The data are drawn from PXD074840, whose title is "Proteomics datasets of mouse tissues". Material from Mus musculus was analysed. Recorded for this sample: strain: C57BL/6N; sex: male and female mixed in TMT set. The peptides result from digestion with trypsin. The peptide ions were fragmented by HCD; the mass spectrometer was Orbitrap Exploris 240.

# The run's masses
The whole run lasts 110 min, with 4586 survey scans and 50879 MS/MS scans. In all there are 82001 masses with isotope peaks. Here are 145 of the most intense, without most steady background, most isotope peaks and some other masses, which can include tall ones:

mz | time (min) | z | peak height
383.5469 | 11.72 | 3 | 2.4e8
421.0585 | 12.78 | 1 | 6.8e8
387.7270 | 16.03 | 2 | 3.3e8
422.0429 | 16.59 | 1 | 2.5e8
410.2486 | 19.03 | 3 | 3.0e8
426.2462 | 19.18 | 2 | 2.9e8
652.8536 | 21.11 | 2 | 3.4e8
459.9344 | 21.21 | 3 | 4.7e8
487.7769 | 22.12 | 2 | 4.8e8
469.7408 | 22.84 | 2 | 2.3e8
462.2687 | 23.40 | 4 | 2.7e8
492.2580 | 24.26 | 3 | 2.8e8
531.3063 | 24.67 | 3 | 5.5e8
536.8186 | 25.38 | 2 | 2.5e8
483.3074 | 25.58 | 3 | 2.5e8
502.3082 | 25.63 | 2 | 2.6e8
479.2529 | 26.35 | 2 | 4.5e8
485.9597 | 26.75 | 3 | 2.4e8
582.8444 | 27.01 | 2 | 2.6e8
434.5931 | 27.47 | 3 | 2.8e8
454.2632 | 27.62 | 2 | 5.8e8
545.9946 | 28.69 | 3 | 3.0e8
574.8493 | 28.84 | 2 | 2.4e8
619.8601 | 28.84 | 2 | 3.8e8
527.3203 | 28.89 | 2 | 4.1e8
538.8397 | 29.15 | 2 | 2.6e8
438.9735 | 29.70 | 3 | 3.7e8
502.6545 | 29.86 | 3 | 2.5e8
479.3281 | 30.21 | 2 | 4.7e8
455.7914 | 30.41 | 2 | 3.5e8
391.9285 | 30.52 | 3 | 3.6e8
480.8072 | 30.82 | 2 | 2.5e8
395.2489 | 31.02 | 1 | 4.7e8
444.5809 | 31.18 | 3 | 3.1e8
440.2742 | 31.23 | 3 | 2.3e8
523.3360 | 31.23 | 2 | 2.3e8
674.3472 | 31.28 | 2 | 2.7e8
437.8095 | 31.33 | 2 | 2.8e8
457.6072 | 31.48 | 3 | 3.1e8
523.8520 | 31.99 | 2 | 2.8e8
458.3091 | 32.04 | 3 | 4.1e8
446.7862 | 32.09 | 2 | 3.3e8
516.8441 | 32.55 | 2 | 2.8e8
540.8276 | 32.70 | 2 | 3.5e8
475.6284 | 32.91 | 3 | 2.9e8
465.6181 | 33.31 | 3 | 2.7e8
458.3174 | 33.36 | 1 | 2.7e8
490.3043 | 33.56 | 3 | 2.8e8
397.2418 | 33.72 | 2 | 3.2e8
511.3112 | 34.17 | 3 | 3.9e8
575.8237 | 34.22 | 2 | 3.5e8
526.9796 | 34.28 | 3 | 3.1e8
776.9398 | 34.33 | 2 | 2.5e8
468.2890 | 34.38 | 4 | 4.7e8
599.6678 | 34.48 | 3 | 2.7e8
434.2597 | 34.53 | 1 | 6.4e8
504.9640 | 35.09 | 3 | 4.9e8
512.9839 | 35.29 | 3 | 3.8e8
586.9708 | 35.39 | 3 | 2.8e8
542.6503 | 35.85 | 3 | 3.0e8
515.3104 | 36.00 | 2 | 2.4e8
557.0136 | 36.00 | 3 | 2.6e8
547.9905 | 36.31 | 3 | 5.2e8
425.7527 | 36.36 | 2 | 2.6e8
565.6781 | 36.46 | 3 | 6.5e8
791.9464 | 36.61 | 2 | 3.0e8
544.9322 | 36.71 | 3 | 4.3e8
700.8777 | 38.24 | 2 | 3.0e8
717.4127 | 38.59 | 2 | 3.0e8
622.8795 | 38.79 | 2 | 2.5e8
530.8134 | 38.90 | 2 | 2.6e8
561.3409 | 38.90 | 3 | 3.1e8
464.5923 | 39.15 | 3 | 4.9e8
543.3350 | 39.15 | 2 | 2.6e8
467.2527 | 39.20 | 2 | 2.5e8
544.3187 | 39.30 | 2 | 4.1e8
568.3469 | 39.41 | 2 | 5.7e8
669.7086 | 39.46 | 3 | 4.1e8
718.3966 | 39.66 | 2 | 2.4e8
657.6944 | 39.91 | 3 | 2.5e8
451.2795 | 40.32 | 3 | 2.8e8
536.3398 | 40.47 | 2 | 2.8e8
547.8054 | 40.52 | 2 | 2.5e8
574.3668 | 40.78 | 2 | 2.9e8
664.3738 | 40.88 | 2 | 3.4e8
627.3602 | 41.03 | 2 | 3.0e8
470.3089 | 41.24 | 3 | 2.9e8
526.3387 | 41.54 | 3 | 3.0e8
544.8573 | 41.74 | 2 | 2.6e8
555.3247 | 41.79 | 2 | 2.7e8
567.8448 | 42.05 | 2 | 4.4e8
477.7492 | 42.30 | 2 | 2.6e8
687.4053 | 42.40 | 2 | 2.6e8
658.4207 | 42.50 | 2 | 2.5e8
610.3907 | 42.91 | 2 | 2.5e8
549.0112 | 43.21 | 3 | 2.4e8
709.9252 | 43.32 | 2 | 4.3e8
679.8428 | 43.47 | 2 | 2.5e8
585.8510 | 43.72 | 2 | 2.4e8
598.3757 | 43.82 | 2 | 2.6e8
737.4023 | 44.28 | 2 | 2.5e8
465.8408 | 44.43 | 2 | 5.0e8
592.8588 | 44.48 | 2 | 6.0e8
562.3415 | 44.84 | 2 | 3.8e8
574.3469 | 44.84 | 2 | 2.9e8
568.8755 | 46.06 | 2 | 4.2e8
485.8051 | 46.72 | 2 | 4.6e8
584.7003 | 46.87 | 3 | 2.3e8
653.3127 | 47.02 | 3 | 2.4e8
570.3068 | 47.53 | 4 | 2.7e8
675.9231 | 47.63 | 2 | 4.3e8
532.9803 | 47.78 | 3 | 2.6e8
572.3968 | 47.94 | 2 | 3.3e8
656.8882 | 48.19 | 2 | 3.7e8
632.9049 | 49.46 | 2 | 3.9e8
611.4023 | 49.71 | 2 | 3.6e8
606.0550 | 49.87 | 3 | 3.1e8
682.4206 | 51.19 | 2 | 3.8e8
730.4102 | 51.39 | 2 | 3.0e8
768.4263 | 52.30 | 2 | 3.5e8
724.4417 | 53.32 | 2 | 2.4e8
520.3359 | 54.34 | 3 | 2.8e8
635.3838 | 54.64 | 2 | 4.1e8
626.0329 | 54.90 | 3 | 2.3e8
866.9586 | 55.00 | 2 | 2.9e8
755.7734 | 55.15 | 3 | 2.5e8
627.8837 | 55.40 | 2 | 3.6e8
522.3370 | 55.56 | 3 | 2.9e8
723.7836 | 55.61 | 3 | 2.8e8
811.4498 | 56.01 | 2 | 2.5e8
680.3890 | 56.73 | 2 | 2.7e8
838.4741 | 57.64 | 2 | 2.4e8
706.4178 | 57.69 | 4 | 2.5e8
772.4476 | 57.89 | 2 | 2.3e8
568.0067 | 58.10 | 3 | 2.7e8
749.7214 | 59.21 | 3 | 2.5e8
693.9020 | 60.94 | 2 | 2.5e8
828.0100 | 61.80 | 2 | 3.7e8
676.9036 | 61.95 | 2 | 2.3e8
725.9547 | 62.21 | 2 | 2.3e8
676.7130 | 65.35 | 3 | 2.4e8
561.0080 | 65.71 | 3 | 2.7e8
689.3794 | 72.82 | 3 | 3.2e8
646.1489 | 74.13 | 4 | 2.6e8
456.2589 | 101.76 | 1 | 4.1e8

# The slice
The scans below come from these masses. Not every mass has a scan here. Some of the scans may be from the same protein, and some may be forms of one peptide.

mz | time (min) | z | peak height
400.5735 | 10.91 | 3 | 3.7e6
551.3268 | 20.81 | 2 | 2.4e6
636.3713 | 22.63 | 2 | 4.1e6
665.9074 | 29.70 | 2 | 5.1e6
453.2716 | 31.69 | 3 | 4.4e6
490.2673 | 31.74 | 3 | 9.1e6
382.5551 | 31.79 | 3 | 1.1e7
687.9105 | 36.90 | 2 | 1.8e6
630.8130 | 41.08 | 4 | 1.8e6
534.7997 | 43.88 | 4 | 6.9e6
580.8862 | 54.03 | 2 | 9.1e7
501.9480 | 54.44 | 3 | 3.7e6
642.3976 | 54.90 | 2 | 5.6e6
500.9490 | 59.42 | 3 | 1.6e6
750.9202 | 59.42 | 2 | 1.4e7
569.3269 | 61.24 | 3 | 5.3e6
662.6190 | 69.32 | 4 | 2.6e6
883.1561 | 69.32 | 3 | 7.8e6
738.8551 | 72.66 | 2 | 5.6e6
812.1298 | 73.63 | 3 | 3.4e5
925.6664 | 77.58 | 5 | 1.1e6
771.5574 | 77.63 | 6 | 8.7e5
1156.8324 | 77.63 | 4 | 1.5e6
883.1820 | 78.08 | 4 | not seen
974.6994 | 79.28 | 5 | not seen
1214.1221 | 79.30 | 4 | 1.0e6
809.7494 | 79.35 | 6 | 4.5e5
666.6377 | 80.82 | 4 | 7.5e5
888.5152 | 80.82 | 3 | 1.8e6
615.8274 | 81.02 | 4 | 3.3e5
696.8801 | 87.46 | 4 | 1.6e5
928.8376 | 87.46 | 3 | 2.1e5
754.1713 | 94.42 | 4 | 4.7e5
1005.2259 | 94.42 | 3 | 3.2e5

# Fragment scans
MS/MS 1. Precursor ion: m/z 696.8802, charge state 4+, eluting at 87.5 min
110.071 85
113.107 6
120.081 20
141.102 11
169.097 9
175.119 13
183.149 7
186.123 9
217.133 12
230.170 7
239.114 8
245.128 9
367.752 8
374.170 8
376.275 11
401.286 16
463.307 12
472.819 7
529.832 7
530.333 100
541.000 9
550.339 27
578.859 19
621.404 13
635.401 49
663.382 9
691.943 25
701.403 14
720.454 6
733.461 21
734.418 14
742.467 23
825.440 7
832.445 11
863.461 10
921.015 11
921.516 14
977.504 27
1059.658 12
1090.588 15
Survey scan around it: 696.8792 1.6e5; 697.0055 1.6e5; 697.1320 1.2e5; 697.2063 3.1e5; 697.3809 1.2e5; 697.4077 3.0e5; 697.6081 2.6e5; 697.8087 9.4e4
Top hit: VFQDK(tmt)DAMLNAAFALAADISSK(tmt)
How sure: low
Source protein: Delta(3,5)-Delta(2,4)-dienoyl-CoA isomerase, mitochondrial (Ech1, O35459), if the peptide is right
Ions assigned: immonium F at 120.081; tag ion at 230.170; y1 at 376.275; y2 at 463.307; y3 at 550.339; y6-NH3 at 832.445

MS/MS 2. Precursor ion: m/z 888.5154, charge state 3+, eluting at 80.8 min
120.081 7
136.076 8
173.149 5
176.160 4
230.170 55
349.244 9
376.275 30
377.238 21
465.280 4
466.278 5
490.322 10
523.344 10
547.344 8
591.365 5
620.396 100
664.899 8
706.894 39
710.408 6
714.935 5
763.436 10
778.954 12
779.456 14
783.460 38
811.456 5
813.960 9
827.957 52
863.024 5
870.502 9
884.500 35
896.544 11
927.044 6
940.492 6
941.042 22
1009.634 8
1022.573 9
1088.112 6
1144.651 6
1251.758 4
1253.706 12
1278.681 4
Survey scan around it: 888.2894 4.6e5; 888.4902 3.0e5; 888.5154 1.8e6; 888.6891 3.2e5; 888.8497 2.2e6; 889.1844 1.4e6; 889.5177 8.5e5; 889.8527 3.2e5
Top hit: (tmt)-FLGYTEK(tmt)DLELLYPFK(tmt)
How sure: very high
Source protein: Epoxide hydrolase 1 (Ephx1, Q9D379)
Ions assigned: immonium F at 120.081; immonium Y at 136.076; tag ion at 230.170; a1 at 349.244; y1 at 376.275; b1 at 377.238; b2 at 490.322; y2 at 523.344; b3 at 547.344; y3 at 620.396; b8++ at 706.894; b4 at 710.408; b9++ at 763.436; y4 at 783.460; b5 at 811.456; b10++ at 827.957; b11++ at 884.500; y5 at 896.544; y11++ at 927.044; b6 at 940.492; b12++ at 941.042; y6 at 1009.634; b13++ at 1022.573; y8 at 1251.758

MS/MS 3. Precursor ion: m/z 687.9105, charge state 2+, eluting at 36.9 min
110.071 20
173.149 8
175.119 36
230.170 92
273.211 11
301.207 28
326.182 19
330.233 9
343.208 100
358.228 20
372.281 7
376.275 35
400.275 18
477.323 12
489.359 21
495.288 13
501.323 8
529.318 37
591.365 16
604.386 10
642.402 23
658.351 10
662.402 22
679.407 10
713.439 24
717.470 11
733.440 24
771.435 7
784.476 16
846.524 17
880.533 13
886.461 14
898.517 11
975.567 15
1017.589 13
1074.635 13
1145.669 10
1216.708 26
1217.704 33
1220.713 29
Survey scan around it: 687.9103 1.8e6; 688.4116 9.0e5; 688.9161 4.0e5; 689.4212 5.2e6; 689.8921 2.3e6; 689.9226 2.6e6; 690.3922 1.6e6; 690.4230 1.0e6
Top hit: (tmt)-QHYIDLK(tmt)
How sure: very high
Source protein: Nucleoside diphosphate kinase (Nme1nme2, E9PZF0)
Ions assigned: immonium H at 110.071; tag ion at 230.170; a1 at 330.233; b1 at 358.228; y1 at 376.275; y2 at 489.359; b2 at 495.288; y3 at 604.386; b3 at 658.351; y4 at 717.470; b4 at 771.435; y5 at 880.533; b5 at 886.461; y6 at 1017.589
Apparently also in the isolation window: (tmt)-AVELAANTK(tmt), charge 2, m/z 687.92; its peaks: b2 at 400.275; y2 at 477.323; b3 at 529.318; y3 at 591.365; b4 at 642.402; y4 at 662.402; b5 at 713.439; y5 at 733.440; b6 at 784.476; y6 at 846.524; b7 at 898.517; y7 at 975.567; y8 at 1074.635

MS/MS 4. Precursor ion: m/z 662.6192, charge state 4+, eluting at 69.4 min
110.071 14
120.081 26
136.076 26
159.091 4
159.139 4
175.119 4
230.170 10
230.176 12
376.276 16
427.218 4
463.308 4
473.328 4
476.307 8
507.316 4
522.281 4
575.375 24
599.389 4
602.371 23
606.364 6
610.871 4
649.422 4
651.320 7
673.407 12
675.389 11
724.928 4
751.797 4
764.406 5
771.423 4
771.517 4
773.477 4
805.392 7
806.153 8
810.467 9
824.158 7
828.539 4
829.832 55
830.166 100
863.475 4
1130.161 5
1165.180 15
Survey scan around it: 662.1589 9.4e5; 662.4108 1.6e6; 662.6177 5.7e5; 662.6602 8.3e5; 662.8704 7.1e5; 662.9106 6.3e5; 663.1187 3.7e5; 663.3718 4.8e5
Top hit: (tmt)-VFVPTGYSAFPSEILHAPEK(tmt)
How sure: high
Source protein: Epoxide hydrolase 1 (Ephx1, Q9D379)
Ions assigned: immonium H at 110.071; immonium F at 120.081; immonium Y at 136.076; tag ion at 230.170; y1 at 376.276; internal-PSEI at 427.218; b2 at 476.307; b3 at 575.375; y3 at 602.371; y4 at 673.407; y10++ at 675.389; b5 at 773.477; y5 at 810.467

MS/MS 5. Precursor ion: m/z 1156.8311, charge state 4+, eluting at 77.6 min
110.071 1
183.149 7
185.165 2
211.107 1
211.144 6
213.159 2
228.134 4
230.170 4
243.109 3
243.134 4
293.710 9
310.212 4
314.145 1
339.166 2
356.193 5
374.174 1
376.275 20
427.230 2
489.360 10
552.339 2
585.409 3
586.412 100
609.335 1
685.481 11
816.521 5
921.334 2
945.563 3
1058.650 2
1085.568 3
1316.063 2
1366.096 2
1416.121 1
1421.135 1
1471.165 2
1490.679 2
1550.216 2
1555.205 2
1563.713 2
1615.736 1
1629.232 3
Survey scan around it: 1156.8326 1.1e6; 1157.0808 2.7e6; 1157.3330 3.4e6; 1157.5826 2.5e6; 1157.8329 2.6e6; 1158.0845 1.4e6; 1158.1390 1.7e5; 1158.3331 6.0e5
Top hit: LNQATVTSNRPGLFYGQC(cam)SEIC(cam)GSNHSFMPIVLEMVPLK(tmt)
How sure: high
Source protein: Cytochrome c oxidase subunit 2 (Mtco2, P00405)
Ions assigned: immonium H at 110.071; internal-PI-CO at 183.149; internal-IV-CO at 185.165; b2-NH3 at 211.107; internal-PI at 211.144; internal-IV at 213.159; b2 at 228.134; tag ion at 230.170; internal-NQ at 243.109; internal-EI at 243.134; y3++ at 293.710; internal-PIV at 310.212; internal-NQA at 314.145; b3-NH3 at 339.166; b3 at 356.193; internal-LEM at 374.174; y1 at 376.275; b4 at 427.230; y2 at 489.360; internal-PIVLE at 552.339; y3 at 586.412; b6-H2O at 609.335; y4 at 685.481; y5 at 816.521; y6 at 945.563; y7 at 1058.650; b10 at 1085.568; b28-NH3++ at 1555.205; b28++ at 1563.713; b29++ at 1629.232

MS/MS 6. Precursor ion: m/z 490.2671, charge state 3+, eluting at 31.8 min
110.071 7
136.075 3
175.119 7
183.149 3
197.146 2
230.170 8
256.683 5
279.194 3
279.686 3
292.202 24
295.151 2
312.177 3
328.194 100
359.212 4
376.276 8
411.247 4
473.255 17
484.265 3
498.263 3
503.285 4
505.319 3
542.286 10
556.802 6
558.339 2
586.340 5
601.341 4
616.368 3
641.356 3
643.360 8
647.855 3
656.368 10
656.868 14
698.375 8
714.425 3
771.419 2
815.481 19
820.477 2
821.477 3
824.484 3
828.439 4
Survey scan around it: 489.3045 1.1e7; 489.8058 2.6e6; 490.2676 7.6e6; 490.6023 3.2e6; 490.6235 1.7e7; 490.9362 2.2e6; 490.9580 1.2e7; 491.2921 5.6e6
Top hit: (tmt)-ENLGQGVMVHR
How sure: very high
Source protein: Epoxide hydrolase 1 (Ephx1, Q9D379)
Ions assigned: immonium H at 110.071; y1 at 175.119; tag ion at 230.170; y2-NH3 at 295.151; y2 at 312.177; b1 at 359.212; y3 at 411.247; b2 at 473.255; precursor-H2O+++ at 484.265; y4 at 542.286; a3 at 558.339; b3 at 586.340; y5 at 641.356; b4 at 643.360; y6 at 698.375; b5 at 771.419; b6 at 828.439

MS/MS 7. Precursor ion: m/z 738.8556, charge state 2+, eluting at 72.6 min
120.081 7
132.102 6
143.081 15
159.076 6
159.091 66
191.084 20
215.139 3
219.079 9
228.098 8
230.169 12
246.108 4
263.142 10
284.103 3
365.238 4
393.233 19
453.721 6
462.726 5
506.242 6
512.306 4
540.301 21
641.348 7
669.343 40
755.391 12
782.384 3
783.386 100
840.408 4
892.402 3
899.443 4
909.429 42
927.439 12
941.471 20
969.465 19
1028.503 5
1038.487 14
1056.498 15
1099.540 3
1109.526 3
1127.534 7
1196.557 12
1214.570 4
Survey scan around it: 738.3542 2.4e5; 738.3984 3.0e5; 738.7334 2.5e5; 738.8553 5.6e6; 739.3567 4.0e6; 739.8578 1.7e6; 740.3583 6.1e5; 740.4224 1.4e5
Top hit: (tmt)-YFENWSASMI
How sure: very high
Source protein: Cytochrome c oxidase subunit 2 (Mtco2, P00405)
Ions assigned: immonium F at 120.081; y1 at 132.102; internal-SA at 159.076; immonium W at 159.091; internal-SM-CO at 191.084; internal-SM at 219.079; internal-SAS-H2O at 228.098; tag ion at 230.169; internal-SAS at 246.108; y2 at 263.142; a1 at 365.238; b1 at 393.233; a2 at 512.306; b2 at 540.301; a3 at 641.348; b3 at 669.343; a4 at 755.391; b4 at 783.386; a5 at 941.471; b5 at 969.465; a6 at 1028.503; b6-H2O at 1038.487; b6 at 1056.498; a7 at 1099.540; b7-H2O at 1109.526; b7 at 1127.534; b8-H2O at 1196.557; b8 at 1214.570

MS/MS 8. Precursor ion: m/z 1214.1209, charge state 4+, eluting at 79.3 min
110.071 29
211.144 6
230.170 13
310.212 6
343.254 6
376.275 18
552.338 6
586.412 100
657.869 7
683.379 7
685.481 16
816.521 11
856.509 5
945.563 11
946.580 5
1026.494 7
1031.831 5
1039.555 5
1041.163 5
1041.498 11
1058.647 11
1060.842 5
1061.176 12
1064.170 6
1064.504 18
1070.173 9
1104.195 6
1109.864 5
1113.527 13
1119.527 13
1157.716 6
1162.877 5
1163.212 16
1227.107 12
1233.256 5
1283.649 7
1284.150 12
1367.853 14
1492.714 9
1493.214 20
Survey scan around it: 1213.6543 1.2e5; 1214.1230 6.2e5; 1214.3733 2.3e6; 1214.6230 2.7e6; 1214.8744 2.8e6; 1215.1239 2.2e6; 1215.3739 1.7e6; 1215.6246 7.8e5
Relative to scan 5, the neutral mass is about 229.16 Da heavier. Shared peaks include that scan's y1, y3, y4, y5, y6 and y7.
Top hit: (tmt)-LNQATVTSNRPGLFYGQC(cam)SEIC(cam)GSNHSFMPIVLEMVPLK(tmt)
How sure: high
Source protein: Cytochrome c oxidase subunit 2 (Mtco2, P00405)
Ions assigned: immonium H at 110.071; internal-PI at 211.144; tag ion at 230.170; internal-PIV at 310.212; b1 at 343.254; y1 at 376.275; internal-PIVLE at 552.338; y3 at 586.412; b10++ at 657.869; internal-PIVLEM at 683.379; y4 at 685.481; y5 at 816.521; b6 at 856.509; y6 at 945.563; b26+++ at 1041.163; b26+++ 13C at 1041.498; y7 at 1058.647; b27+++ at 1070.173; y8 at 1157.716; b29+++ at 1162.877; b29+++ 13C at 1163.212; b20++ at 1227.107; b21++ at 1283.649; b21++ 13C at 1284.150; y10 at 1367.853; b25++ at 1492.714; b25++ 13C at 1493.214

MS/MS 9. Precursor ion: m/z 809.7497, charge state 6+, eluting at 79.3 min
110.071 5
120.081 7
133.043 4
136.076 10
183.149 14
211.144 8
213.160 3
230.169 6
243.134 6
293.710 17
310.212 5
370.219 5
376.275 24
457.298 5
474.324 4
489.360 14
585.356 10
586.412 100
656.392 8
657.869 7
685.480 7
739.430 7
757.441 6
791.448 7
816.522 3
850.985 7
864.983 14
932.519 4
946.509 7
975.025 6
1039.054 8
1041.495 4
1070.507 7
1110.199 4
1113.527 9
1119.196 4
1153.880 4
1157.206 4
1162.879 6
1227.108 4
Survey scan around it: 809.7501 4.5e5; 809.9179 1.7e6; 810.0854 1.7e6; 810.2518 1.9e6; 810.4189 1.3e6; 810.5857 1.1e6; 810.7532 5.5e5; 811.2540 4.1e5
The same neutral mass as scan 8, in a different charge state and at about the same time. Recurring here: scan 8's b10++, b20++, b29+++, y1, y3, y4 and y5.
Top hit: (tmt)-LNQATVTSNRPGLFYGQC(cam)SEIC(cam)GSNHSFMPIVLEMVPLK(tmt)
How sure: high
Source protein: Cytochrome c oxidase subunit 2 (Mtco2, P00405)
Ions assigned: immonium H at 110.071; immonium F at 120.081; immonium C(cam) at 133.043; immonium Y at 136.076; internal-PI-CO at 183.149; internal-PI at 211.144; internal-IV at 213.160; tag ion at 230.169; internal-EI at 243.134; y3++ at 293.710; internal-PIV at 310.212; y1 at 376.275; b2 at 457.298; y2 at 489.360; b3 at 585.356; y3 at 586.412; b4 at 656.392; b10++ at 657.869; y4 at 685.480; b5-H2O at 739.430; b5 at 757.441; b13++ at 791.448; y5 at 816.522; b14++ at 864.983; b15++ at 946.509; b16++ at 975.025; b17++ at 1039.054; b28+++ at 1119.196; b29+++ at 1162.879; b20++ at 1227.108

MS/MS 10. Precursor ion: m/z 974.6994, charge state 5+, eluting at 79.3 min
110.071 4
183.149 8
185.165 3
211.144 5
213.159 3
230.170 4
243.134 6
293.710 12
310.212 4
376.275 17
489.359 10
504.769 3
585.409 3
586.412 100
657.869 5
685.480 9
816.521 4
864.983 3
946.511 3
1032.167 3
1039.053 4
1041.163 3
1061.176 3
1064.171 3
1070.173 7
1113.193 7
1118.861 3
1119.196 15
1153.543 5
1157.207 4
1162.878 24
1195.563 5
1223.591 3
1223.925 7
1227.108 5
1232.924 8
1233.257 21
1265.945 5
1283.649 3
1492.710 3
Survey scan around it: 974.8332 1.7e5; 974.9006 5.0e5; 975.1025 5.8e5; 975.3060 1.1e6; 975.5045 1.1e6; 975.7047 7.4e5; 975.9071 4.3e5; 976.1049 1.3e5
Relative to scan 9, this peptide measures about 16.01 Da heavier. The peaks in common include that scan's b20++, b28+++, y1, y2, y3, y3++, y4 and y5.
Top hit: (tmt)-LNQATVTSNRPGLFYGQC(cam)SEIC(cam)GSNHSFM(ox)PIVLEMVPLK(tmt)
How sure: high
Source protein: Cytochrome c oxidase subunit 2 (Mtco2, P00405)
Ions assigned: immonium H at 110.071; internal-PI-CO at 183.149; internal-IV-CO at 185.165; internal-PI at 211.144; internal-IV at 213.159; tag ion at 230.170; internal-EI at 243.134; y3++ at 293.710; internal-PIV at 310.212; y1 at 376.275; y2 at 489.359; y3 at 586.412; b10++ at 657.869; y4 at 685.480; y5 at 816.521; b14++ at 864.983; b15++ at 946.511; b17++ at 1039.053; b26+++ at 1041.163; b27+++ at 1070.173; b28+++ at 1119.196; b20++ at 1227.108; b21++ at 1283.649; b25++ at 1492.710

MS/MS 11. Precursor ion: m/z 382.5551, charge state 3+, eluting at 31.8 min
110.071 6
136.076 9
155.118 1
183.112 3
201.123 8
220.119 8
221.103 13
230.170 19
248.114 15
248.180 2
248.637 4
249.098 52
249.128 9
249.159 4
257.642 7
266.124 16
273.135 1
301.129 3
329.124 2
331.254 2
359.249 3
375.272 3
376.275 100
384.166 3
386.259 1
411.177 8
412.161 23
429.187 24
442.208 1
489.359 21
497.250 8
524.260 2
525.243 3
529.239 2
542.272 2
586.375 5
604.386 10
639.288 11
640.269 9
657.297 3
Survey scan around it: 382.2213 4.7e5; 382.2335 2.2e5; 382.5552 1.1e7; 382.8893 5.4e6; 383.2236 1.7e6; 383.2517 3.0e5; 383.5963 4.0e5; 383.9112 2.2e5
Against scan 3, the neutral mass is about 229.16 Da lighter. The peaks in common include scan 3's y1, y2 and y3. Moved by the same mass: scan 3's b2 to 266.124, b3 to 429.187, b4 to 542.272, b5 to 657.297.
Top hit: QHYIDLK(tmt)
How sure: very high
Source protein: Nucleoside diphosphate kinase (Nme1nme2, E9PZF0)
Ions assigned: immonium H at 110.071; immonium Y at 136.076; tag ion at 230.170; b2-H2O at 248.114; b2-NH3 at 249.098; b2 at 266.124; internal-HY-CO at 273.135; internal-HY at 301.129; y1-NH3 at 359.249; y1 at 376.275; b3-H2O at 411.177; b3-NH3 at 412.161; b3 at 429.187; y2 at 489.359; b4-H2O at 524.260; b4-NH3 at 525.243; internal-HYID at 529.239; b4 at 542.272; y3-H2O at 586.375; y3 at 604.386; b5-H2O at 639.288; b5-NH3 at 640.269; b5 at 657.297

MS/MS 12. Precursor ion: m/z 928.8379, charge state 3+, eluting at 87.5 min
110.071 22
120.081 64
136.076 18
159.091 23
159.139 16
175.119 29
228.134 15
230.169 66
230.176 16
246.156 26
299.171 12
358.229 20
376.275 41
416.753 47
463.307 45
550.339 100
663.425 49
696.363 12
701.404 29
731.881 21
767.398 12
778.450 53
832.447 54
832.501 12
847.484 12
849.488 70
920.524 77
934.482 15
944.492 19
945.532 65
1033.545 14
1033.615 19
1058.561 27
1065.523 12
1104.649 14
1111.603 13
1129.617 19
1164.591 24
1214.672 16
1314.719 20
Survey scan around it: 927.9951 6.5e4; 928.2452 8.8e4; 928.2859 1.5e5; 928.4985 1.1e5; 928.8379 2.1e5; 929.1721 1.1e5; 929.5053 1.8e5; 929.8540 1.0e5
Top hit: VFQDK(tmt)DAMLNAAFALAADISSK(tmt)
How sure: very high
Source protein: Delta(3,5)-Delta(2,4)-dienoyl-CoA isomerase, mitochondrial (Ech1, O35459)
Ions assigned: immonium F at 120.081; internal-LN at 228.134; tag ion at 230.169; internal-LNA at 299.171; y1 at 376.275; y2 at 463.307; y3 at 550.339; y4 at 663.425; b10++ at 696.363; b11++ at 731.881; b12++ at 767.398; y5 at 778.450; b5 at 847.484; y6 at 849.488; y7 at 920.524; b7 at 1033.545; y8 at 1033.615; y9 at 1104.649; b8 at 1164.591

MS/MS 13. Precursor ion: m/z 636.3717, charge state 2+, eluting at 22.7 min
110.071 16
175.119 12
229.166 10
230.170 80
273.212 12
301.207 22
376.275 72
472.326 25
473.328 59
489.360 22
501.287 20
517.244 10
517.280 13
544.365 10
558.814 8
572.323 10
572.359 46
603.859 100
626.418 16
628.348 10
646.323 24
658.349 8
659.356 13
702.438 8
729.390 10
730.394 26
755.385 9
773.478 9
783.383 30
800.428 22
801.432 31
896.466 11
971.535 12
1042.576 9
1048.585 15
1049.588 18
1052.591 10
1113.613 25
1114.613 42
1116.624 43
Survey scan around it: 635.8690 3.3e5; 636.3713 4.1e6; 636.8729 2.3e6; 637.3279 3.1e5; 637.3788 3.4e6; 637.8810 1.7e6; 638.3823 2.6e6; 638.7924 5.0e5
Top hit: (tmt)-ASEEHLK(tmt)
How sure: very high
Source protein: Nucleoside diphosphate kinase (Nme1nme2, E9PZF0)
Ions assigned: immonium H at 110.071; tag ion at 230.170; a1 at 273.212; b1 at 301.207; y1 at 376.275; y2 at 489.360; b3 at 517.280; y3 at 626.418; b4 at 646.323; a5 at 755.385; b5 at 783.383; b6 at 896.466; y6 at 971.535

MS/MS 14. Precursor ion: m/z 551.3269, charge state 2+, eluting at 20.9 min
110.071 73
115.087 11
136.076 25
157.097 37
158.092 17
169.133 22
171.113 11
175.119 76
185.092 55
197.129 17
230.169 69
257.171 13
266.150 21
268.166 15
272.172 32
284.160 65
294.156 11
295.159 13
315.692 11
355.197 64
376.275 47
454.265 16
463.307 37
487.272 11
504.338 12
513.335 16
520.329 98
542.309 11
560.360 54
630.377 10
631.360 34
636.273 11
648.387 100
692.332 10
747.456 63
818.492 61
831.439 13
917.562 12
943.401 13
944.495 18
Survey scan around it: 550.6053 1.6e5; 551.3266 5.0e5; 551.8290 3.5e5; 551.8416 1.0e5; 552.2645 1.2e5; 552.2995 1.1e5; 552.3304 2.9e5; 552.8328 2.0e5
Top hit: SPVAVQGSK(tmt)
How sure: very high
Source protein: Delta(3,5)-Delta(2,4)-dienoyl-CoA isomerase, mitochondrial (Ech1, O35459)
Ions assigned: a2 at 157.097; internal-PV-CO at 169.133; internal-VA at 171.113; b2 at 185.092; internal-PV at 197.129; tag ion at 230.169; b3-H2O at 266.150; internal-PVA at 268.166; b3 at 284.160; y4-H2O++ at 315.692; b4 at 355.197; y1 at 376.275; b5 at 454.265; y2 at 463.307; y3 at 520.329; y4-H2O at 630.377; y4-NH3 at 631.360; y4 at 648.387; y5 at 747.456; y6 at 818.492; y7 at 917.562

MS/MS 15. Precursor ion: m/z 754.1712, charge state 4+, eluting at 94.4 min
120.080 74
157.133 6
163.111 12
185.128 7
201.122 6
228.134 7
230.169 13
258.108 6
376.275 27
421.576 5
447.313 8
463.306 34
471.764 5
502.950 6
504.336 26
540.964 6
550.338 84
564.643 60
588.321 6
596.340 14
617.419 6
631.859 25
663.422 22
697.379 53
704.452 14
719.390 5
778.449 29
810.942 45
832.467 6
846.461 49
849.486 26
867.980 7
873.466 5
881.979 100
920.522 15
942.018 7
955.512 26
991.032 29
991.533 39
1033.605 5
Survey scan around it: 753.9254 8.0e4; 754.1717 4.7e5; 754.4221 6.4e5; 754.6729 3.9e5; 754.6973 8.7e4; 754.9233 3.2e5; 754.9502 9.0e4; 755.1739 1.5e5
Compared with scan 12, the neutral mass is about 229.16 Da heavier. The peaks in common include that scan's y1, y2, y3, y4, y5, y6, y7 and y8. Moved by the same mass, divided by the ion's charge: scan 12's b10++ to 810.942, b11++ to 846.461, b12++ to 881.979.
Top hit: (tmt)-VFQDK(tmt)DAMLNAAFALAADISSK(tmt)
How sure: very high
Source protein: Delta(3,5)-Delta(2,4)-dienoyl-CoA isomerase, mitochondrial (Ech1, O35459)
Ions assigned: immonium F at 120.080; internal-AL-CO at 157.133; internal-AL at 185.128; internal-IS at 201.122; internal-LN at 228.134; tag ion at 230.169; internal-AAD at 258.108; y1 at 376.275; y2 at 463.306; y3 at 550.338; internal-DK(tmt)D at 588.321; b6++ at 596.340; b7++ at 631.859; y4 at 663.422; b8++ at 697.379; b4 at 719.390; y5 at 778.449; b10++ at 810.942; y6-NH3 at 832.467; b11++ at 846.461; y6 at 849.486; b12-NH3++ at 873.466; b12++ at 881.979; y7 at 920.522; b13++ at 955.512; b14++ at 991.032; b14++ 13C at 991.533; y8 at 1033.605

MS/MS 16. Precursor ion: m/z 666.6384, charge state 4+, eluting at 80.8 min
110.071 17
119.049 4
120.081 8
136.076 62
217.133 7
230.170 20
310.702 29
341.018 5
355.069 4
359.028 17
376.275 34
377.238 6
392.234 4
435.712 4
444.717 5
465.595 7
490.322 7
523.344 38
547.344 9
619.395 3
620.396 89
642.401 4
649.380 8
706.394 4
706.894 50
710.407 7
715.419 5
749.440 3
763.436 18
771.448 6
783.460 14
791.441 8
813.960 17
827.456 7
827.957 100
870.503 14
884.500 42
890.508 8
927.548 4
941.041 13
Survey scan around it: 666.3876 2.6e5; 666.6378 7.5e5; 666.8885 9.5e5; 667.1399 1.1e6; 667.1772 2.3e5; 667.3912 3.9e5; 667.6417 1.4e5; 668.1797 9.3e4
The same neutral mass as scan 2, in a different charge state and at about the same time. The peaks in common include scan 2's b9++, b10++, b11++, b12++, y1, y2, y3 and y4.
Top hit: (tmt)-FLGYTEK(tmt)DLELLYPFK(tmt)
How sure: very high
Source protein: Epoxide hydrolase 1 (Ephx1, Q9D379)
Ions assigned: immonium F at 120.081; immonium Y at 136.076; tag ion at 230.170; y3++ at 310.702; y1 at 376.275; b1 at 377.238; y4++ at 392.234; b2 at 490.322; y2 at 523.344; b3 at 547.344; y3 at 620.396; b7++ at 649.380; b8++ at 706.894; b4 at 710.407; internal-EK(tmt)DL at 715.419; b9++ at 763.436; y4 at 783.460; b10++ at 827.957; b11++ at 884.500; b12++ at 941.041

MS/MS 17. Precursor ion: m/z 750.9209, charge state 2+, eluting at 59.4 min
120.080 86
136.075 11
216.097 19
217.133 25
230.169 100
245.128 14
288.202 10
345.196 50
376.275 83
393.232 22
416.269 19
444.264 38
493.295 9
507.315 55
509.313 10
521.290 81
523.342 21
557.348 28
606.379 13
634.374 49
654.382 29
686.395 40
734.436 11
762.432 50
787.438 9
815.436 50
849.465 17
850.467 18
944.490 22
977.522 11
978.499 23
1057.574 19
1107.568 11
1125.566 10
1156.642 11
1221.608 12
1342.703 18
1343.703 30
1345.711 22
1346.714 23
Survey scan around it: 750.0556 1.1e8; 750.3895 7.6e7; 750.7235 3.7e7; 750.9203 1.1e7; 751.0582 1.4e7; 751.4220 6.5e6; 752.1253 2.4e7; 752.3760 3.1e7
Top hit: (tmt)-DVIEEYFK(tmt)
How sure: very high
Source protein: Small ribosomal subunit protein eS12 (Rps12, P63323)
Ions assigned: immonium F at 120.080; immonium Y at 136.075; tag ion at 230.169; b1 at 345.196; y1 at 376.275; a2 at 416.269; b2 at 444.264; y2 at 523.342; b3 at 557.348; b4 at 686.395; a5 at 787.438; b5 at 815.436; y5 at 944.490; b6 at 978.499; y6 at 1057.574; b7 at 1125.566; y7 at 1156.642
Apparently also in the isolation window: (tmt)-YQLQSQENFEPFMK(tmt), charge 3, m/z 749.72; its peaks: y2 at 507.315; b2 at 521.290; b3 at 634.374; y3 at 654.382; b4 at 762.432; b5 at 849.465; b6 at 977.522

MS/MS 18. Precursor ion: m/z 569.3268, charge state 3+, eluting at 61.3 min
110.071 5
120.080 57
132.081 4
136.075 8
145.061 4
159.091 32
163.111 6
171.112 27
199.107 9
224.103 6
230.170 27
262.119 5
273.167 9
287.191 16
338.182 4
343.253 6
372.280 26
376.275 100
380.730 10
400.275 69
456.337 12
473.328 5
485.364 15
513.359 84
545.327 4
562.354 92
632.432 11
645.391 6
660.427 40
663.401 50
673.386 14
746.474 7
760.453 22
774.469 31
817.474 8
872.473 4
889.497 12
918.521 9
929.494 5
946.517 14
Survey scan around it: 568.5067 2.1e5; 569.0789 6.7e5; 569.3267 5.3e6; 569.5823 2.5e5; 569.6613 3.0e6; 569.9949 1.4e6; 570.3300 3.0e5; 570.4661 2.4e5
Top hit: no peptide assigned

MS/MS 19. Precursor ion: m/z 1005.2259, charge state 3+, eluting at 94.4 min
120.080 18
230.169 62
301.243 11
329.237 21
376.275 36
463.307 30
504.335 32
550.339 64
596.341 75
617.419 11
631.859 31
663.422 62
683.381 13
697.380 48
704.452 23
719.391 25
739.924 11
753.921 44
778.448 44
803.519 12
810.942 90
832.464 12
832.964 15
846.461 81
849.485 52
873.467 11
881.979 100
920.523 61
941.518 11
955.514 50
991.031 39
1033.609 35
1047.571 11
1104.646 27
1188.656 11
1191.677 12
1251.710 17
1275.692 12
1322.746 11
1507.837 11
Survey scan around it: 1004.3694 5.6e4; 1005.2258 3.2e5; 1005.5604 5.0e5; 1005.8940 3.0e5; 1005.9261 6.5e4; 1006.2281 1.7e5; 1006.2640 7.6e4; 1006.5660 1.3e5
The same neutral mass as scan 15, at another charge and at about the same time. Recurring here: that scan's y1, y2, y3, y4, y5, y6, y7 and y8.
Top hit: (tmt)-VFQDK(tmt)DAMLNAAFALAADISSK(tmt)
How sure: very high
Source protein: Delta(3,5)-Delta(2,4)-dienoyl-CoA isomerase, mitochondrial (Ech1, O35459)
Ions assigned: immonium F at 120.080; tag ion at 230.169; a1 at 301.243; b1 at 329.237; y1 at 376.275; y2 at 463.307; y3 at 550.339; b6++ at 596.341; b7++ at 631.859; y4 at 663.422; b8++ at 697.380; b4 at 719.391; b9++ at 753.921; y5 at 778.448; b10++ at 810.942; y6-NH3 at 832.464; b11++ at 846.461; y6 at 849.485; b12-NH3++ at 873.467; b12++ at 881.979; y7 at 920.523; b13++ at 955.514; b14++ at 991.031; y8 at 1033.609; b15++ at 1047.571; y9 at 1104.646; b6 at 1191.677; y10 at 1251.710; y11 at 1322.746; y13 at 1507.837

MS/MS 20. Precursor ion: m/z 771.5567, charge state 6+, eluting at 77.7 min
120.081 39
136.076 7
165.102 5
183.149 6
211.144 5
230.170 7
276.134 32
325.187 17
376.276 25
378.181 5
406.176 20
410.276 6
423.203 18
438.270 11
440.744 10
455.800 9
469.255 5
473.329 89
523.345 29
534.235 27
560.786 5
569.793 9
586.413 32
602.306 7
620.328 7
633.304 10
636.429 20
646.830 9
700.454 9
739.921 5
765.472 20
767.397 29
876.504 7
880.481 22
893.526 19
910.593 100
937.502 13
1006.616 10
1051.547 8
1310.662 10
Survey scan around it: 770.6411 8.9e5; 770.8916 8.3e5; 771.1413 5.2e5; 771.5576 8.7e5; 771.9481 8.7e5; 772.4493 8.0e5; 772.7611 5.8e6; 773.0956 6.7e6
Top hit: LNQATVTSNRPGLFYGQC(cam)SEIC(cam)GSNHSFMPIVLEMVPLK(tmt)
How sure: low
Source protein: Cytochrome c oxidase subunit 2 (Mtco2, P00405), if the peptide is right
Ions assigned: immonium F at 120.081; immonium Y at 136.076; tag ion at 230.170; y1 at 376.276; y3 at 586.413; b12++ at 620.328

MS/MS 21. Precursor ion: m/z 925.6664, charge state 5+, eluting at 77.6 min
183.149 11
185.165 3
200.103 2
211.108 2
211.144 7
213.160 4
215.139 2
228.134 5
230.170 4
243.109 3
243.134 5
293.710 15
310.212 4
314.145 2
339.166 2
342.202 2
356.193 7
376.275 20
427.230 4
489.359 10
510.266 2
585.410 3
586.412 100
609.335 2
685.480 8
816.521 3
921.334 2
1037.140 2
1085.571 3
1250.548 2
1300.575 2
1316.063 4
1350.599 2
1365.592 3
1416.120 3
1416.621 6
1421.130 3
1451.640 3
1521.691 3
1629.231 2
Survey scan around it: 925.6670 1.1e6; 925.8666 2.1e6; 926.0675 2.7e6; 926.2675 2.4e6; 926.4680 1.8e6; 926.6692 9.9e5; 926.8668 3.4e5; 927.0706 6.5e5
The same neutral mass as scan 5, at another charge and at about the same time. The peaks in common include that scan's b10, b29++, y1, y2, y3, y3++, y4 and y5.
Top hit: LNQATVTSNRPGLFYGQC(cam)SEIC(cam)GSNHSFMPIVLEMVPLK(tmt)
How sure: high
Source protein: Cytochrome c oxidase subunit 2 (Mtco2, P00405)
Ions assigned: internal-PI-CO at 183.149; internal-IV-CO at 185.165; internal-QA at 200.103; b2-NH3 at 211.108; internal-PI at 211.144; internal-IV at 213.160; internal-EI-CO at 215.139; b2 at 228.134; tag ion at 230.170; internal-NQ at 243.109; internal-EI at 243.134; y3++ at 293.710; internal-PIV at 310.212; internal-NQA at 314.145; b3-NH3 at 339.166; internal-VLE at 342.202; b3 at 356.193; y1 at 376.275; b4 at 427.230; y2 at 489.359; b5-H2O at 510.266; y3 at 586.412; b6-H2O at 609.335; y4 at 685.480; y5 at 816.521; b10 at 1085.571; b29++ at 1629.231

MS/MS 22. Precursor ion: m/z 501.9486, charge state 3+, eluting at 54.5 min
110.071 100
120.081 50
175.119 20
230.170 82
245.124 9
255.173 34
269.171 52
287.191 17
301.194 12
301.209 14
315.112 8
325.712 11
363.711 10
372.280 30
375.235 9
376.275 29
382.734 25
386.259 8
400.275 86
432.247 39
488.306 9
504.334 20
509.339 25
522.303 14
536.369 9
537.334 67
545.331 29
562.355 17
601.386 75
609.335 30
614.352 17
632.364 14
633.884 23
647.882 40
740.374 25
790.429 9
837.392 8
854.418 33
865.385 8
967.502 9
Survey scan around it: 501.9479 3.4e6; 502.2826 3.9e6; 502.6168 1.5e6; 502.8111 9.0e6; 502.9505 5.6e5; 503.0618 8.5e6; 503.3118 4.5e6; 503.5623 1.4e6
Top hit: (tmt)-GLHLNMSFISR
How sure: very high
Source protein: Epoxide hydrolase 1 (Ephx1, Q9D379)
Ions assigned: immonium H at 110.071; immonium F at 120.081; y1 at 175.119; tag ion at 230.170; y2-NH3 at 245.124; b3++ at 269.171; b1 at 287.191; b4++ at 325.712; a2 at 372.280; y3 at 375.235; b5++ at 382.734; b2 at 400.275; a3 at 509.339; y4 at 522.303; b3 at 537.334; y5 at 609.335; y6 at 740.374; y7-NH3 at 837.392; y7 at 854.418; y8 at 967.502
Apparently also in the isolation window: (tmt)-AMLSTGFK(tmt)IPQK(tmt), charge 4, m/z 502.81; its peaks: y1 at 376.275; b2 at 432.247; y2 at 504.334; b3 at 545.331; y3 at 601.386; b4 at 632.364; b6 at 790.429

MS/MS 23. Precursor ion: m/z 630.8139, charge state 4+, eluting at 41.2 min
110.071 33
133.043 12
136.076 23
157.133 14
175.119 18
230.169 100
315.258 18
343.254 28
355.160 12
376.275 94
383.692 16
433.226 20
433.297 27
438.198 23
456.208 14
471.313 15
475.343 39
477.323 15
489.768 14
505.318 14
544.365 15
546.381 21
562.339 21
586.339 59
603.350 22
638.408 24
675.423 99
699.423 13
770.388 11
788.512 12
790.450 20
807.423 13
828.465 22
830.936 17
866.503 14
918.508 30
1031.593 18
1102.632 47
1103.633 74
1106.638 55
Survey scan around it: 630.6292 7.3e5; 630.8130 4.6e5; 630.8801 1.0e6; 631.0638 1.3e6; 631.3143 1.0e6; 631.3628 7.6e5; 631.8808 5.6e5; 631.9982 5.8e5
Top hit: RQAHLC(cam)VLASNC(cam)DEPMYVK(tmt)
How sure: high
Source protein: Small ribosomal subunit protein eS12 (Rps12, P63323)
Ions assigned: immonium H at 110.071; immonium C(cam) at 133.043; immonium Y at 136.076; tag ion at 230.169; y1 at 376.275; b6++ at 383.692; b7++ at 433.226; y2 at 475.343; b8++ at 489.768; y3 at 638.408; y5 at 866.503

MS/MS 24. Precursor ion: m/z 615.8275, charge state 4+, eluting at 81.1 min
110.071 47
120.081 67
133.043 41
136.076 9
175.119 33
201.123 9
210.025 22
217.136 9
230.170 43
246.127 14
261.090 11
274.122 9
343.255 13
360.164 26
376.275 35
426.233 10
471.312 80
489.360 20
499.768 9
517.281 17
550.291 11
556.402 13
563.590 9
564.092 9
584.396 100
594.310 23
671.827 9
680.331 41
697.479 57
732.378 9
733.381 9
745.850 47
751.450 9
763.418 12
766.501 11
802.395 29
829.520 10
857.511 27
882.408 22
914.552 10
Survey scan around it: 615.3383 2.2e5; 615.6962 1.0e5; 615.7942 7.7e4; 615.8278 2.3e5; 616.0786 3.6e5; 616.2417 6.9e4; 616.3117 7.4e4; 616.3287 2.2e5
Top hit: (tmt)-IQLLC(cam)LMEMTFTRPANHR
How sure: very high
Source protein: 26S proteasome non-ATPase regulatory subunit 13 (Psmd13, Q9WVJ2)
Ions assigned: immonium H at 110.071; immonium F at 120.081; immonium C(cam) at 133.043; y1 at 175.119; tag ion at 230.170; internal-LC(cam)-CO at 246.127; internal-ME at 261.090; internal-LC(cam) at 274.122; b1 at 343.255; y7++ at 426.233; b2 at 471.312; y8++ at 499.768; y9++ at 550.291; a3 at 556.402; b3 at 584.396; y5 at 594.310; y11++ at 680.331; b4 at 697.479; y6-NH3 at 733.381; y12++ at 745.850; y13++ at 802.395; a5 at 829.520; b5 at 857.511; y14++ at 882.408

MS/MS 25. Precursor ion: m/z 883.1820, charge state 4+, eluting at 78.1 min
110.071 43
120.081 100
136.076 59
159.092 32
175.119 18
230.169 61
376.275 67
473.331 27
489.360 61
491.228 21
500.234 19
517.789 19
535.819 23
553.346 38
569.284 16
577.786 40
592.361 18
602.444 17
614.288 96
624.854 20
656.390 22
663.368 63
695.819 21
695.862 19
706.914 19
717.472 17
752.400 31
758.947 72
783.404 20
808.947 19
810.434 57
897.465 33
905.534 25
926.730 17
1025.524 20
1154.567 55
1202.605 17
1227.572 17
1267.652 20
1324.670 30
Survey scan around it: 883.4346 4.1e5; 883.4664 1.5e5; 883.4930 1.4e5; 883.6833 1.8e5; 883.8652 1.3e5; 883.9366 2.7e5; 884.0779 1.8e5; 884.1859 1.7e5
Top hit: (tmt)-DHSVDESLDYMATWNMSMLQTQDIIK(tmt)
How sure: high
Source protein: Delta(3,5)-Delta(2,4)-dienoyl-CoA isomerase, mitochondrial (Ech1, O35459)
Ions assigned: immonium H at 110.071; immonium Y at 136.076; immonium W at 159.092; tag ion at 230.169; y1 at 376.275; y2 at 489.360; b7-H2O++ at 491.228; b7++ at 500.234; b3 at 569.284; y3 at 602.444; b9++ at 614.288; b10++ at 695.819; y4 at 717.472; b9 at 1227.572

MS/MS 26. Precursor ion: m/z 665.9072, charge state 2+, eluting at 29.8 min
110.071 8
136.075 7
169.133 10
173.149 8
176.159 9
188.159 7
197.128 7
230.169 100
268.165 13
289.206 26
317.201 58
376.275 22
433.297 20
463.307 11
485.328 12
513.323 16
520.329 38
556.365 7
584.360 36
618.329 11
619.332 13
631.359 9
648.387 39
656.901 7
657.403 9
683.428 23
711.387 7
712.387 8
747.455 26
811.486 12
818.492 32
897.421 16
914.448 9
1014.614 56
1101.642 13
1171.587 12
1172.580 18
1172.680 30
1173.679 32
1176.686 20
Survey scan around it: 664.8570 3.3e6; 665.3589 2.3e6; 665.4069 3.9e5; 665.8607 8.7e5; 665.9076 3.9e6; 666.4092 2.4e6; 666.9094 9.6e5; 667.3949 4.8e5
Against scan 14, the neutral mass is about 229.16 Da heavier. Recurring here: that scan's y1, y2, y3, y4, y5 and y6. Shifted by that mass: scan 14's b3 to 513.323, b4 to 584.360, b5 to 683.428.
Top hit: (tmt)-SPVAVQGSK(tmt)
How sure: very high
Source protein: Delta(3,5)-Delta(2,4)-dienoyl-CoA isomerase, mitochondrial (Ech1, O35459)
Ions assigned: internal-PV-CO at 169.133; internal-PV at 197.128; tag ion at 230.169; internal-PVA at 268.165; a1 at 289.206; b1 at 317.201; y1 at 376.275; y2 at 463.307; a3 at 485.328; b3 at 513.323; y3 at 520.329; a4 at 556.365; b4 at 584.360; y4-NH3 at 631.359; y4 at 648.387; precursor-H2O++ at 656.901; precursor-H2O++ 13C at 657.403; b5 at 683.428; y5 at 747.455; b6 at 811.486; y6 at 818.492; y8 at 1014.614

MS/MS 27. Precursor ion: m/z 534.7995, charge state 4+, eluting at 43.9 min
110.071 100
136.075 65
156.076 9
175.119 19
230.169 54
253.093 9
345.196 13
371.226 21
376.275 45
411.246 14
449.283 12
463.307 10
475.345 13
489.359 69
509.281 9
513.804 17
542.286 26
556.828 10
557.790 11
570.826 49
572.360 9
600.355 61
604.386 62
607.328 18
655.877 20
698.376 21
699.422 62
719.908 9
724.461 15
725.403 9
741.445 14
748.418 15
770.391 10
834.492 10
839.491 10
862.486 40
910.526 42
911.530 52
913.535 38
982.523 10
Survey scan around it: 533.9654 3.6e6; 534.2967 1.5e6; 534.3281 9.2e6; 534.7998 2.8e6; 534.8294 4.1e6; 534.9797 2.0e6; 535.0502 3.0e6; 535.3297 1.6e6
Relative to scan 6, the neutral mass is about 667.39 Da heavier. The peaks in common include scan 6's y1, y3, y4 and y6.
Top hit: (tmt)-FYK(tmt)ENLGQGVMVHR
How sure: very high
Source protein: Epoxide hydrolase 1 (Ephx1, Q9D379)
Ions assigned: immonium H at 110.071; immonium Y at 136.075; y1 at 175.119; tag ion at 230.169; y3 at 411.246; b3++ at 449.283; b4++ at 513.804; y4 at 542.286; b5++ at 570.826; b7++ at 655.877; y6 at 698.376; b8++ at 719.908; b9++ at 748.418

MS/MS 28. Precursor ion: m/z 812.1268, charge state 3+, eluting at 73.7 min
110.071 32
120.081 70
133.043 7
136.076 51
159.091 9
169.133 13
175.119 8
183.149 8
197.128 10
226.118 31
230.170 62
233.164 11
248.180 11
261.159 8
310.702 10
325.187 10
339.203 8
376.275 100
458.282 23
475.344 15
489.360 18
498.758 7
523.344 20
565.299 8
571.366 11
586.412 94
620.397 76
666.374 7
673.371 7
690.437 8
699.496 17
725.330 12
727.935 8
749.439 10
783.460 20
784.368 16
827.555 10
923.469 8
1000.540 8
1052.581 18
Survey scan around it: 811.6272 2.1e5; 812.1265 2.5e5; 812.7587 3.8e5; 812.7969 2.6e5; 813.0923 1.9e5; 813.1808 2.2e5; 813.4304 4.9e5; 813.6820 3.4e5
Compared with scan 2, the neutral mass is about 229.17 Da lighter. The peaks in common include that scan's y1, y2, y3 and y4. Shifted by that mass: scan 2's b2 to 261.159.
Top hit: FLGYTEK(tmt)DLELLYPFK(tmt)
How sure: high
Source protein: Epoxide hydrolase 1 (Ephx1, Q9D379)
Ions assigned: immonium F at 120.081; immonium Y at 136.076; tag ion at 230.170; a2 at 233.164; b2 at 261.159; y3++ at 310.702; y1 at 376.275; y2 at 523.344; y3 at 620.397; y4 at 783.460

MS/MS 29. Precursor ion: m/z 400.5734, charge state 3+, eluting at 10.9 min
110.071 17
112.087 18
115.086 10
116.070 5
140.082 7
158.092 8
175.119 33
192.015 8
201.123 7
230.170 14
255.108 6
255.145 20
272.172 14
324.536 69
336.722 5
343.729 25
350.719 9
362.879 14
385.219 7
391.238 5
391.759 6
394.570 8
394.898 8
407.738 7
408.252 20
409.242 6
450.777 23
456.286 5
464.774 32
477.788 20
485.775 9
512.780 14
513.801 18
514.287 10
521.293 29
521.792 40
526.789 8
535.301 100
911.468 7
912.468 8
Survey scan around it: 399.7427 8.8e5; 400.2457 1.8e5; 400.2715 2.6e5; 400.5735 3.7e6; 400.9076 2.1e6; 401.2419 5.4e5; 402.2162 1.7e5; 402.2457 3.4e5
Top hit: IDREGK(tmt)PR
How sure: high
Source protein: Small ribosomal subunit protein eS12 (Rps12, P63323)
Ions assigned: immonium R-NH3 at 112.087; y1-NH3 at 158.092; y1 at 175.119; a2 at 201.123; tag ion at 230.170; y2-NH3 at 255.145; y2 at 272.172; y6+++ at 324.536; y4++ at 343.729; y7+++ at 362.879; b3 at 385.219; precursor-H2O+++ at 394.570; precursor-NH3+++ at 394.898; y5++ at 408.252; b6++ at 464.774; y6-NH3++ at 477.788; y7-NH3++ at 535.301

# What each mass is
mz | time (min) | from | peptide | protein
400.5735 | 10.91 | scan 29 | IDREGK(tmt)PR | Rps12
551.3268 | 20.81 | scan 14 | SPVAVQGSK(tmt) | Ech1
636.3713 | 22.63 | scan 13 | (tmt)-ASEEHLK(tmt) | Nme1nme2
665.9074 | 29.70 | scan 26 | (tmt)-SPVAVQGSK(tmt) | Ech1
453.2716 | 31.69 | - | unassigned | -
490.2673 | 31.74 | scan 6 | (tmt)-ENLGQGVMVHR | Ephx1
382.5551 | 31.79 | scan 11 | QHYIDLK(tmt) | Nme1nme2
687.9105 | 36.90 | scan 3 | (tmt)-QHYIDLK(tmt) | Nme1nme2
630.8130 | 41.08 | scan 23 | RQAHLC(cam)VLASNC(cam)DEPMYVK(tmt) | Rps12
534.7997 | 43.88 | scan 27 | (tmt)-FYK(tmt)ENLGQGVMVHR | Ephx1
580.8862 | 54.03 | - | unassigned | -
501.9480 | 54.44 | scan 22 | (tmt)-GLHLNMSFISR | Ephx1
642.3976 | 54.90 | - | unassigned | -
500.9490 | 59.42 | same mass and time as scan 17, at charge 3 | (tmt)-DVIEEYFK(tmt) | Rps12
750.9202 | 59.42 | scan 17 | (tmt)-DVIEEYFK(tmt) | Rps12
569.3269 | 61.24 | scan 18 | unassigned | -
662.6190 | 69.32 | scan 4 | (tmt)-VFVPTGYSAFPSEILHAPEK(tmt) | Ephx1
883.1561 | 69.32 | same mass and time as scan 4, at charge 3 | (tmt)-VFVPTGYSAFPSEILHAPEK(tmt) | Ephx1
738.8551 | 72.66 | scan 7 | (tmt)-YFENWSASMI | Mtco2
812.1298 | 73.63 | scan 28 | FLGYTEK(tmt)DLELLYPFK(tmt) | Ephx1
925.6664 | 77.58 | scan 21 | LNQATVTSNRPGLFYGQC(cam)SEIC(cam)GSNHSFMPIVLEMVPLK(tmt) | Mtco2
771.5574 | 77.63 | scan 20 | LNQATVTSNRPGLFYGQC(cam)SEIC(cam)GSNHSFMPIVLEMVPLK(tmt) (uncertain) | Mtco2, if the peptide is right
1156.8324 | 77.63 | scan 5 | LNQATVTSNRPGLFYGQC(cam)SEIC(cam)GSNHSFMPIVLEMVPLK(tmt) | Mtco2
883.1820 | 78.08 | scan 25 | (tmt)-DHSVDESLDYMATWNMSMLQTQDIIK(tmt) | Ech1
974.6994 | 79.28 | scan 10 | (tmt)-LNQATVTSNRPGLFYGQC(cam)SEIC(cam)GSNHSFM(ox)PIVLEMVPLK(tmt) | Mtco2
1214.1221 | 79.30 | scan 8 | (tmt)-LNQATVTSNRPGLFYGQC(cam)SEIC(cam)GSNHSFMPIVLEMVPLK(tmt) | Mtco2
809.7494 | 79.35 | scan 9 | (tmt)-LNQATVTSNRPGLFYGQC(cam)SEIC(cam)GSNHSFMPIVLEMVPLK(tmt) | Mtco2
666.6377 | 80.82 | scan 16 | (tmt)-FLGYTEK(tmt)DLELLYPFK(tmt) | Ephx1
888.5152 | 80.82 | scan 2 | (tmt)-FLGYTEK(tmt)DLELLYPFK(tmt) | Ephx1
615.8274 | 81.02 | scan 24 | (tmt)-IQLLC(cam)LMEMTFTRPANHR | Psmd13
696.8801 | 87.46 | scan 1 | VFQDK(tmt)DAMLNAAFALAADISSK(tmt) (uncertain) | Ech1, if the peptide is right
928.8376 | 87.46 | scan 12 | VFQDK(tmt)DAMLNAAFALAADISSK(tmt) | Ech1
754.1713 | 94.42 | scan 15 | (tmt)-VFQDK(tmt)DAMLNAAFALAADISSK(tmt) | Ech1
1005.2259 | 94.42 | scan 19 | (tmt)-VFQDK(tmt)DAMLNAAFALAADISSK(tmt) | Ech1

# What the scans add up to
- Scans 2, 4, 6, 16, 22, 27 and 28: 5 peptides of Epoxide hydrolase 1 (Ephx1, Q9D379). These scans cover residues 245-255, 271-286, 373-386 and 392-411 of its 455 residues.
- Scans 3, 11 and 13: 2 peptides of Nucleoside diphosphate kinase (Nme1nme2, E9PZF0). These scans cover residues 158-171 of its 267 residues.
- Scans 5, 7, 8, 9, 10 and 21: 2 peptides of Cytochrome c oxidase subunit 2 (Mtco2, P00405). These scans cover residues 179-227 of its 227 residues. Scan 20 may belong here too.
- Scans 12, 14, 15, 19, 25 and 26: 3 peptides of Delta(3,5)-Delta(2,4)-dienoyl-CoA isomerase, mitochondrial (Ech1, O35459). These scans cover residues 245-275 and 283-308 of its 327 residues. Scan 1 may belong here too.
- Scans 17, 23 and 29: 3 peptides of Small ribosomal subunit protein eS12 (Rps12, P63323). These scans cover residues 45-63, 94-101 and 122-129 of its 132 residues.